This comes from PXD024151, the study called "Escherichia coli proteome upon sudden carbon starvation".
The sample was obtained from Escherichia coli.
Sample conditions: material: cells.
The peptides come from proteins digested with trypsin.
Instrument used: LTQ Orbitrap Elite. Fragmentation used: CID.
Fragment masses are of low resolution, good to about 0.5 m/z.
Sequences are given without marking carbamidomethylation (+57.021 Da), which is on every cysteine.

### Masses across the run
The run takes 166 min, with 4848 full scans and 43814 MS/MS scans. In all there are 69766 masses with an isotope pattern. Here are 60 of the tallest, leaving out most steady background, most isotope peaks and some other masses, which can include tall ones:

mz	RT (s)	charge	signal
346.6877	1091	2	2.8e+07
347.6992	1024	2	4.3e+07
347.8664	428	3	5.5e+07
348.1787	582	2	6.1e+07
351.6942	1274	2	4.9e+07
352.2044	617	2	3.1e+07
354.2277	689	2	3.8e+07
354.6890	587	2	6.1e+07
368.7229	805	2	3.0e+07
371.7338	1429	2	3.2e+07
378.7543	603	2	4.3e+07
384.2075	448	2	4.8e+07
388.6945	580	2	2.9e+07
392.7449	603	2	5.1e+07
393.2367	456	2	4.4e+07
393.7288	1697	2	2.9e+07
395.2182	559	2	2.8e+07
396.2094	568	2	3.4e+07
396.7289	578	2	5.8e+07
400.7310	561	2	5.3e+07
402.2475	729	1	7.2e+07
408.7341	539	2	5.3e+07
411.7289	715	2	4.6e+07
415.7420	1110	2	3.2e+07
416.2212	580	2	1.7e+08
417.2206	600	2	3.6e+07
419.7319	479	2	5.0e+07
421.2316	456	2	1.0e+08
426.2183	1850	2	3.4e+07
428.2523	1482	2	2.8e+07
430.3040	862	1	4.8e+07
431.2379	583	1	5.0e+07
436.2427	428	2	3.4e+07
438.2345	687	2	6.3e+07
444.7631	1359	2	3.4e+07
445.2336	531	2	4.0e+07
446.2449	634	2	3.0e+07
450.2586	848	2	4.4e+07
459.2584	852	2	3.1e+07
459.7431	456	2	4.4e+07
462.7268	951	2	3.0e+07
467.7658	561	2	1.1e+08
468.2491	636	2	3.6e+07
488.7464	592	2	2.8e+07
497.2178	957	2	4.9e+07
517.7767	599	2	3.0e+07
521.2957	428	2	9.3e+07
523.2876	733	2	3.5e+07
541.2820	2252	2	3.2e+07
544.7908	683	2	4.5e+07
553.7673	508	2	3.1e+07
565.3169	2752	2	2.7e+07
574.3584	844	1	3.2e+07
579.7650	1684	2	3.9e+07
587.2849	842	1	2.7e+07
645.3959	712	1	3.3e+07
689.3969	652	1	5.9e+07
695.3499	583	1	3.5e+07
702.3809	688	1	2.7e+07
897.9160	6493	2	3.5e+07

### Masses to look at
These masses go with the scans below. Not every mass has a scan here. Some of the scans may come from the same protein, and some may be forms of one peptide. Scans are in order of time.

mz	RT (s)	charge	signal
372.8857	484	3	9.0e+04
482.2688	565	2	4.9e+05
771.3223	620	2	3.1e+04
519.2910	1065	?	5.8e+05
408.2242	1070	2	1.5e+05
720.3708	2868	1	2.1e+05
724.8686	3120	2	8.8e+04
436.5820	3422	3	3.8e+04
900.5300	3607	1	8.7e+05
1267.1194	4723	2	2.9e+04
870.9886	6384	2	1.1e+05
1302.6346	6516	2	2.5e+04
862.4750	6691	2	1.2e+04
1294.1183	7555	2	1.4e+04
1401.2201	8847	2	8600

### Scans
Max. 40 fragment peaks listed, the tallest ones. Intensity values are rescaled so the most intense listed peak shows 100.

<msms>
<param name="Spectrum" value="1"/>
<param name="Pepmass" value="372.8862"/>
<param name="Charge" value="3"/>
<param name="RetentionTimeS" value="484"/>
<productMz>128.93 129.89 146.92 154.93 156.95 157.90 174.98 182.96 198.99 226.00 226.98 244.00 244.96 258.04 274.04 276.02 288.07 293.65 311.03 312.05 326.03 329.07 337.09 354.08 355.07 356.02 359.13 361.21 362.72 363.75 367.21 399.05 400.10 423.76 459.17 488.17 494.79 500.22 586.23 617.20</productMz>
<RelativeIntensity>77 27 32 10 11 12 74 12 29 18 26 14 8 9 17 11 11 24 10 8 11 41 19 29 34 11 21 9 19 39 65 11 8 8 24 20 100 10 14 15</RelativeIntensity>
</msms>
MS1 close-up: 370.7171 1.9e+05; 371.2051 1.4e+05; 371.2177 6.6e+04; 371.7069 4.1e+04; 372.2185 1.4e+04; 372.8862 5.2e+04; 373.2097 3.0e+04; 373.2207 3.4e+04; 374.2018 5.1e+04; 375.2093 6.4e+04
Assigned peaks:
174.98: y1 +R
288.07: y2 +I
359.13: y3 +A
488.17: y4 +E
617.20: y5 +E
423.76: y7 2+ +TK
459.17: y8 2+ +A
494.79: y9 2+ +A
500.22: b5
354.08: b4-H2O
355.07: b4-NH3
367.21: prec-H2O 3+
356.02: b4-NH3 isotope
Top hit: KAATKEEAIR
P(correct): 0.99
Source protein: PTS system mannitol-specific EIICBA component (mtlA, P00550)

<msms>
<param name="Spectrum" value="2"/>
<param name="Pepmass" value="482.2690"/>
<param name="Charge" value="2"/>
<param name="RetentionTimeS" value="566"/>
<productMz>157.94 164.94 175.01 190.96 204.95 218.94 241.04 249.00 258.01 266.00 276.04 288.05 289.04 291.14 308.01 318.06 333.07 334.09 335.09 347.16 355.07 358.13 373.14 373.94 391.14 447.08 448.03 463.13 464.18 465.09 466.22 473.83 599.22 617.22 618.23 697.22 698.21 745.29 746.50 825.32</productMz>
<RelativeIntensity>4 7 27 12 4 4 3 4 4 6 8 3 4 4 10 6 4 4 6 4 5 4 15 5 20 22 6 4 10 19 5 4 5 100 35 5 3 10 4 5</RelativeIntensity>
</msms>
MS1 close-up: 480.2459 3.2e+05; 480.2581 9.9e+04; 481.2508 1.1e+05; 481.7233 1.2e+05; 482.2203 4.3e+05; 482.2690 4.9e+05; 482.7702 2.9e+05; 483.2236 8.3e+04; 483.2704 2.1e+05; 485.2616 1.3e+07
Assigned peaks:
617.22: y6
745.29: y7 +K
373.14: y7 2+
447.08: y8 2+ +F
218.94: b2 +AF
347.16: b3 +K
599.22: y6-H2O
190.96: a2
618.23: y6 isotope
Top hit: AFKPASTNK
P(correct): 0.99
Source protein: Penicillin-binding protein activator LpoA (lpoA, P45464)

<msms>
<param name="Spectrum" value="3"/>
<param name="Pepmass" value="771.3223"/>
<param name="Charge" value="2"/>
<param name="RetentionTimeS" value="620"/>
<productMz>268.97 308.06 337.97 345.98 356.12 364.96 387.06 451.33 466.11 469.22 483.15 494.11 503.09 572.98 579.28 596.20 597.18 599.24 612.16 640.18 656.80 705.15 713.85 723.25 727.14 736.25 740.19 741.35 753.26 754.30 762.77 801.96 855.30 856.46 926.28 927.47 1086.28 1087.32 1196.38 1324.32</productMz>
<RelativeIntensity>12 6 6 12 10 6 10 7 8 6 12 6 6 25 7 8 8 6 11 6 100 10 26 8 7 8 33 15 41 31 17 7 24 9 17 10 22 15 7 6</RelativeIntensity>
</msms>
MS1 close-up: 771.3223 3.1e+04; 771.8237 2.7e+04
Assigned peaks:
345.98: y3 +QAK
483.15: y4 +H
612.16: y5 +E
740.19: y6 +Q
855.30: y7 +D
926.28: y8 +A
1086.28: y9 +C
656.80: y11 2+ +PE
713.85: y12 2+ +N
1196.38: b10
1324.32: b11 +Q
466.11: y4-NH3
723.25: y6-NH3
741.35: y6 isotope
856.46: y7 isotope
927.47: y8 isotope
1087.32: y9 isotope
Top hit: DNPECADQEHQAK
P(correct): 0.99
Source protein: Phosphoribosylformylglycinamidine synthase (purL, P15254)

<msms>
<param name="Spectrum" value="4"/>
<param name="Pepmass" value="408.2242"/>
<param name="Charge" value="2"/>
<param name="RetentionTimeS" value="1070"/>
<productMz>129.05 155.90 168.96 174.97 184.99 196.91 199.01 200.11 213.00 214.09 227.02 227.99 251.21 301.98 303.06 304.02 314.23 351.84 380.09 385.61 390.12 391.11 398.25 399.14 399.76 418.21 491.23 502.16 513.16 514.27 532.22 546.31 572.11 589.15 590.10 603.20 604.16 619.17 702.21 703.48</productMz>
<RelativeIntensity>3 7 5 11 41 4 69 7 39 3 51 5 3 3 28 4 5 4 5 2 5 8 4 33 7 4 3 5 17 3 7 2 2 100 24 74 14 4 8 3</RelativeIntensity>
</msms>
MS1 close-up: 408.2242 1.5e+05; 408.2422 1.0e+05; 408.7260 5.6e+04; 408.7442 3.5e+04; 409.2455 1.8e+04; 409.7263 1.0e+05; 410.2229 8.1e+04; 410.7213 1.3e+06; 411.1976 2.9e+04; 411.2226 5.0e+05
Assigned peaks:
174.97: y1 +R
303.06: y2 +Q
418.21: y3 +D
532.22: y4 +N
589.15: y5 +G
702.21: y6 +L
227.02: b2 +LL
398.25: b4 +GN
513.16: b5 +D
572.11: y5-NH3
380.09: b4-H2O
199.01: a2
399.14: prec-H2O 2+
514.27: b5 isotope
590.10: y5 isotope
Top hit: LLGNDQR
P(correct): 0.99
Source protein: tRNA U34 carboxymethyltransferase (cmoB, Q8XCH5)

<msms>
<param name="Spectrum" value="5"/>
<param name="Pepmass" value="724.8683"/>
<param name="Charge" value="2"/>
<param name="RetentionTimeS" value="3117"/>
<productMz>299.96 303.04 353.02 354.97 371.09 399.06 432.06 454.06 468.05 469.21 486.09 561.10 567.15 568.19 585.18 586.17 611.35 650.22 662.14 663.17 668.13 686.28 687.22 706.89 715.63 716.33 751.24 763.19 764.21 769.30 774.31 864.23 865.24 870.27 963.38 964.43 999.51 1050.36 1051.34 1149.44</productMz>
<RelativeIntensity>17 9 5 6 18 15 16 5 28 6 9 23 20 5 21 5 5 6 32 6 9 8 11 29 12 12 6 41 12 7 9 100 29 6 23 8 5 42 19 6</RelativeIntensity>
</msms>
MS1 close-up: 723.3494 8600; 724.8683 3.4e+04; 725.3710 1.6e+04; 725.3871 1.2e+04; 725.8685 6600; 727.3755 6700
Assigned peaks:
303.04: y2 +QR
432.06: y3 +E
561.10: y4 +E
662.14: y5 +T
763.19: y6 +T
864.23: y7 +T
963.38: y8 +V
1050.36: y9 +S
1149.44: y10 +V
299.96: b3 +IAD
399.06: b4 +V
486.09: b5 +S
585.18: b6 +V
686.28: b7 +T
468.05: b5-H2O
567.15: b6-H2O
769.30: b8-H2O
870.27: b9-H2O
371.09: a4
668.13: y12 2+ or b7-H2O
715.63: prec-H2O 2+
469.21: b5-H2O isotope
586.17: b6 isotope
663.17: y5 isotope
764.21: y6 isotope
865.24: y7 isotope
964.43: y8 isotope
1051.34: y9 isotope
Top hit: IADVSVTTTEEQR
P(correct): 0.99
Source protein: tRNA U34 carboxymethyltransferase (cmoB, Q8XCH5)

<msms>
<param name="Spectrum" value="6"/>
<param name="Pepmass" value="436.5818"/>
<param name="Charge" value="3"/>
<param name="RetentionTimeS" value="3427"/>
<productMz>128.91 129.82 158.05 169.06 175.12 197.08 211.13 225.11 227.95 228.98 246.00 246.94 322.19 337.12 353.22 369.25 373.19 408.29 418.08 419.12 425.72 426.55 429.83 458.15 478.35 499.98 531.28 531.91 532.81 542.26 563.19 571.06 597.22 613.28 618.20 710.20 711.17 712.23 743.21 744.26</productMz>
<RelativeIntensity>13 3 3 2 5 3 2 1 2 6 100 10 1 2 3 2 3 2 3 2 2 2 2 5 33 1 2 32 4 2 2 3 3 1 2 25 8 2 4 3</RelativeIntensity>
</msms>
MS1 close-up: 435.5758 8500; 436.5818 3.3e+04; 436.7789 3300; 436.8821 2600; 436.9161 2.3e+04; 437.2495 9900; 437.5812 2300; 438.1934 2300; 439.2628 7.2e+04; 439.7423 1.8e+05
Assigned peaks:
175.12: y1 +R
246.00: y2 +A
458.15: y4 +PD
373.19: y6 2+ +MR
478.35: y8 2+ +PL
353.22: b3 +(pyro)-QIK
563.19: b5 +PL
425.72: b7 2+ +MR
531.91: b9 2+ +PD
158.05: y1-NH3
197.08: a2
Top hit: (pyro)-QIKPLMRPDAR
P(correct): 0.99
Source protein: Glycerol-3-phosphate dehydrogenase [NAD(P)+] (gpsA, P0A6S9)

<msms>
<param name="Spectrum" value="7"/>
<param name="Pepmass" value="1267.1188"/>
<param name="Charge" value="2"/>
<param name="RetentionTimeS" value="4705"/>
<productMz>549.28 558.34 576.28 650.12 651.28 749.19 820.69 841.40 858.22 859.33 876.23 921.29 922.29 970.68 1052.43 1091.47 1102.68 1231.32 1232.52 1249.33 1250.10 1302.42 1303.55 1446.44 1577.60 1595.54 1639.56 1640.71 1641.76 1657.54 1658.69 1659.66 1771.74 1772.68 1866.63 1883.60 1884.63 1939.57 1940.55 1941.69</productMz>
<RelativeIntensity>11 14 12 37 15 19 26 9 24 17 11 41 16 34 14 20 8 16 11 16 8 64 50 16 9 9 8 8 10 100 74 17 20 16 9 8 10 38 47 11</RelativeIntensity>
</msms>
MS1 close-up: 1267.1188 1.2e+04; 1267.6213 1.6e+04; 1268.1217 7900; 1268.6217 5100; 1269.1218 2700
Assigned peaks:
549.28: y5
650.12: y6 +T
749.19: y7 +V
921.29: y9 +TA
1091.47: y11 +GI
1302.42: y13 +PN
1446.44: y15 +GS
1657.54: y17 +PN
1771.74: y18 +N
1939.57: y20 +PA
970.68: y20 2+
1052.43: y21 2+ +Y
1102.68: y22 2+ +T
876.23: b8
1231.32: b12
1883.60: b19
1639.56: y17-H2O
576.28: b5-H2O
858.22: b8-H2O
1595.54: b16-NH3
1866.63: b19-NH3
651.28: y6 isotope
922.29: y9 isotope
1303.55: y13 isotope
1658.69: y17 isotope
1772.68: y18 isotope
1884.63: b19 isotope
1940.55: y20 isotope
Top hit: VTETYPANPNGSPNGITAVTTESGR
P(correct): 0.99
Source protein: Phosphoribosylformylglycinamidine synthase (purL, P15254)

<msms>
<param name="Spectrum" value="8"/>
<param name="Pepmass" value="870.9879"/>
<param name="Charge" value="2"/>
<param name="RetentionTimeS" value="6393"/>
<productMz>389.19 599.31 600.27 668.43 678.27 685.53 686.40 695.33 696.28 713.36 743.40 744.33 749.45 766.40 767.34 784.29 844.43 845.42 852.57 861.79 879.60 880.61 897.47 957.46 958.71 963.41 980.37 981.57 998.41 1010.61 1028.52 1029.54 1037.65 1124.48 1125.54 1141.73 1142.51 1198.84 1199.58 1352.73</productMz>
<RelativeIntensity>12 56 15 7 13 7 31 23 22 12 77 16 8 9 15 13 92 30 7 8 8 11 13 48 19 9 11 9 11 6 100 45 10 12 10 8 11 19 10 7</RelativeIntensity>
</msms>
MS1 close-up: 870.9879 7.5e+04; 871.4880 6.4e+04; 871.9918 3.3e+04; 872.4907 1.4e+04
Assigned peaks:
389.19: y3 +TLR
599.31: y5 +PI
686.40: y6 +S
743.40: y7 +G
844.43: y8 +T
957.46: y9 +L
1028.52: y10 +A
1141.73: y11 +I
1198.84: y12 +G
713.36: b9
784.29: b10 +A
897.47: b11 +L
998.41: b12 +T
1142.51: b14 +GS
1352.73: b16 +PI
668.43: y6-H2O
1010.61: y10-H2O
695.33: b9-H2O
766.40: b10-H2O
767.34: b10-NH3
980.37: b12-H2O
1124.48: b14-H2O
861.79: prec-H2O 2+
744.33: y7 isotope
845.42: y8 isotope
981.57: b12-H2O isotope
1029.54: y10 isotope
Top hit: AGVNGGSGIALTGSPITLR
P(correct): 0.99
Source protein: Penicillin-binding protein activator LpoA (lpoA, P45464)

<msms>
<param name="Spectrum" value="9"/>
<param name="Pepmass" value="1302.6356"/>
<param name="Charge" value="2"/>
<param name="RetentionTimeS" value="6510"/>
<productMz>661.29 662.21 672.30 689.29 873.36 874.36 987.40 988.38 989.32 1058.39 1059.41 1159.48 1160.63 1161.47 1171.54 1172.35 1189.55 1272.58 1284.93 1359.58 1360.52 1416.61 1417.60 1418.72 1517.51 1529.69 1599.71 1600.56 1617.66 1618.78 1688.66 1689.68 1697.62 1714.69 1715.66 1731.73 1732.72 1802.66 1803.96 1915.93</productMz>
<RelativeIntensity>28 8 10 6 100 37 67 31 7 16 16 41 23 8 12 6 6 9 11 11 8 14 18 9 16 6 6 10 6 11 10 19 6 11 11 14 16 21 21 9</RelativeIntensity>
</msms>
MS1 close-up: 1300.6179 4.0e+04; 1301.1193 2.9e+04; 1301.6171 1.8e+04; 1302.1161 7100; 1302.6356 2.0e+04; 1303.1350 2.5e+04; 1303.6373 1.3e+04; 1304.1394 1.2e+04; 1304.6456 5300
Assigned peaks:
661.29: y5
873.36: y7 +PD
987.40: y8 +N
1058.39: y9 +A
1159.48: y10 +T
1272.58: y11 +L
1359.58: y12 +S
1416.61: y13 +G
1688.66: y16 +GNT
1802.66: y17 +N
1915.93: y18 +I
1189.55: y22 2+
689.29: b6
1617.66: b16
1731.73: b17 +N
672.30: b6-NH3
1171.54: b11-NH3
1529.69: b15-NH3
1599.71: b16-H2O
1714.69: b17-NH3
1059.41: a10
1417.60: a14
662.21: y5 isotope
874.36: y7 isotope
988.38: y8 isotope
1160.63: y10 isotope
1172.35: b11-NH3 isotope
1360.52: y12 isotope
1715.66: b17-NH3 isotope
1732.72: b17 isotope
Top hit: QVQGFEINGNTGSLTANPDCVINR
P(correct): 0.99
Source protein: Penicillin-binding protein activator LpoA (lpoA, P45464)

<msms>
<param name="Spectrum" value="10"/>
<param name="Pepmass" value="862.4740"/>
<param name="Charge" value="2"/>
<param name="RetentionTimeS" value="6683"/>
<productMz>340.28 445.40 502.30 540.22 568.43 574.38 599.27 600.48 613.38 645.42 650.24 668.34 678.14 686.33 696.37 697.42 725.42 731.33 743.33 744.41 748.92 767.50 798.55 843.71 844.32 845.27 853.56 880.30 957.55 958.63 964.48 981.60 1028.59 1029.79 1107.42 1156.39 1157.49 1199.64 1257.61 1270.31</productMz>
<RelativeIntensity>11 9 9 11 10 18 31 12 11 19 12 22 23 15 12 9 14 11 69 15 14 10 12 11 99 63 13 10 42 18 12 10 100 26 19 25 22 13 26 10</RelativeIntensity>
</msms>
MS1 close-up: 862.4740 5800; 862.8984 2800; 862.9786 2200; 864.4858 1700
Relative to scan 8, the neutral mass is about 17.03 Da lighter. The peaks in common include that scan's y5, y6, y7, y8, y9 and y10. Shifted by that mass: that scan's b9 to 696.37, b11 to 880.30.
Assigned peaks:
502.30: y4
599.27: y5 +P
686.33: y6 +S
743.33: y7 +G
844.32: y8 +T
957.55: y9 +L
1028.59: y10 +A
748.92: y16 2+
798.55: y17 2+ +V
696.37: b9
880.30: b11 +AL
668.34: y6-H2O
725.42: y7-H2O
964.48: b12-NH3
1107.42: b14-H2O
853.56: prec-H2O 2+
744.41: y7 isotope
845.27: y8 isotope
958.63: y9 isotope
Top hit: AGVN(-nh3)GGSGIALTGSPITLR
P(correct): 0.65
Source protein: Penicillin-binding protein activator LpoA (lpoA, P45464), if the peptide is right

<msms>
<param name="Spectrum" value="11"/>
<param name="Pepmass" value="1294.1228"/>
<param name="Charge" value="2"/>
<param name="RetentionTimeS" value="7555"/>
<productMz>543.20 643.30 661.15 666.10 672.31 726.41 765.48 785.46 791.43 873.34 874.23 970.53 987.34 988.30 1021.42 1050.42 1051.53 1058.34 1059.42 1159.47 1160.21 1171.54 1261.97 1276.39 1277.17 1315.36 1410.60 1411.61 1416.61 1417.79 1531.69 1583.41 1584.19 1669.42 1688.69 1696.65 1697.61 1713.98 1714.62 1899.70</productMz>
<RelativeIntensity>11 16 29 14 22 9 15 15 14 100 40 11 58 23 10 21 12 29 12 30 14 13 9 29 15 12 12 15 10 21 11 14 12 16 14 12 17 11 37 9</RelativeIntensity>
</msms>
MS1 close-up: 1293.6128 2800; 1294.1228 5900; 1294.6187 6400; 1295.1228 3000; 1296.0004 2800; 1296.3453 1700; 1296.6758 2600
Against scan 9, this peptide measures about 17.03 Da lighter. Recurring here: that scan's y5, y7, y8, y9, y10, y13 and y16. Moved by the same mass: that scan's b6 to 672.31, b17 to 1714.62.
Assigned peaks:
661.15: y5
873.34: y7 +PD
987.34: y8 +N
1058.34: y9 +A
1159.47: y10 +T
1416.61: y13 +GSL
1688.69: y16 +GNT
543.20: b5
672.31: b6 +E
785.46: b7 +I
1171.54: b11
1315.36: b13 +GS
1714.62: b17
643.30: y5-H2O
1410.60: b14-H2O
1411.61: b14-NH3
1696.65: b17-H2O
1697.61: b17-NH3
874.23: y7 isotope
988.30: y8 isotope
1059.42: y9 isotope
Top hit: (pyro)-QVQGFEINGNTGSLTANPDCVINR
P(correct): 0.90
Source protein: Penicillin-binding protein activator LpoA (lpoA, P45464)

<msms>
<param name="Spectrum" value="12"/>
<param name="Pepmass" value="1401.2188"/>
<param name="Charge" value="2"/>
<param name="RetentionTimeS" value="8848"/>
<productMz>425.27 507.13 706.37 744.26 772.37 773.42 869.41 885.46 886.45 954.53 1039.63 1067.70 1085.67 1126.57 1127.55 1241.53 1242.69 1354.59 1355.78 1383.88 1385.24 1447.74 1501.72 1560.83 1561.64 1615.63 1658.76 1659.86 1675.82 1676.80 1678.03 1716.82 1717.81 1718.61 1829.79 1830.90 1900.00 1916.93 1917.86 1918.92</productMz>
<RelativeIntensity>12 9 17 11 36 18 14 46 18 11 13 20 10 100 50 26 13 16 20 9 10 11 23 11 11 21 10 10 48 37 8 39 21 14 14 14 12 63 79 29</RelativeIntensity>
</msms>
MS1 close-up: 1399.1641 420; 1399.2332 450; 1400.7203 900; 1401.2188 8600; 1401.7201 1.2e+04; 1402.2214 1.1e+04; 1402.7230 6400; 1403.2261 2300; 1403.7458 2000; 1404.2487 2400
Assigned peaks:
706.37: y6
869.41: y7 +Y
1039.63: y9 +GL
1126.57: y10 +S
1241.53: y11 +D
1354.59: y12 +L
1501.72: y13 +F
1615.63: y14 +N
1716.82: y15 +T
1829.79: y16 +L
1916.93: y17 +S
507.13: b5
772.37: b7 +QH
885.46: b8 +I
1085.67: b10 +SL
1447.74: b13 +TNF
1560.83: b14 +L
1675.82: b15 +D
1900.00: y17-NH3
954.53: b9-H2O
1658.76: b15-NH3
744.26: a7
773.42: b7 isotope
886.45: b8 isotope
1127.55: y10 isotope
1242.69: y11 isotope
1561.64: b14 isotope
1659.86: b15-NH3 isotope
1676.80: b15 isotope
1717.81: y15 isotope
1830.90: y16 isotope
1917.86: y17 isotope
Top hit: (pyro)-QVPQAQHISLTNFLDSGLYTSLTER
P(correct): 0.99
Source protein: PTS system mannitol-specific EIICBA component (mtlA, P00550)

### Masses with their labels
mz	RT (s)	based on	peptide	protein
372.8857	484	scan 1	KAATKEEAIR	mtlA
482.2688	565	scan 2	AFKPASTNK	lpoA
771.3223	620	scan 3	DNPECADQEHQAK	purL
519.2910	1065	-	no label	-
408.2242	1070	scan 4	LLGNDQR	cmoB
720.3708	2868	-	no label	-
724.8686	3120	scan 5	IADVSVTTTEEQR	cmoB
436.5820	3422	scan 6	(pyro)-QIKPLMRPDAR	gpsA
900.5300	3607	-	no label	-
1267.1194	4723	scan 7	VTETYPANPNGSPNGITAVTTESGR	purL
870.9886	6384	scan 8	AGVNGGSGIALTGSPITLR	lpoA
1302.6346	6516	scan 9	QVQGFEINGNTGSLTANPDCVINR	lpoA
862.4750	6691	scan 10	AGVN(-nh3)GGSGIALTGSPITLR (uncertain)	lpoA, if the peptide is right
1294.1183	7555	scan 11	(pyro)-QVQGFEINGNTGSLTANPDCVINR	lpoA
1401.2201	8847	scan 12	(pyro)-QVPQAQHISLTNFLDSGLYTSLTER	mtlA

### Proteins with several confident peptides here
- Scans 1 and 12: 2 peptides of PTS system mannitol-specific EIICBA component (mtlA, P00550). These scans cover residues 440-464 and 506-515 of its 637 residues.
- Scans 2, 8, 9 and 11: 3 peptides of Penicillin-binding protein activator LpoA (lpoA, P45464). These scans cover residues 250-258, 487-505 and 639-662 of its 678 residues. Scan 10 may belong here too.
- Scans 3 and 7: 2 peptides of Phosphoribosylformylglycinamidine synthase (purL, P15254). These scans cover residues 997-1009 and 1229-1253 of its 1295 residues.
- Scans 4 and 5: 2 peptides of tRNA U34 carboxymethyltransferase (cmoB, Q8XCH5). These scans cover residues 167-173 and 272-284 of its 323 residues.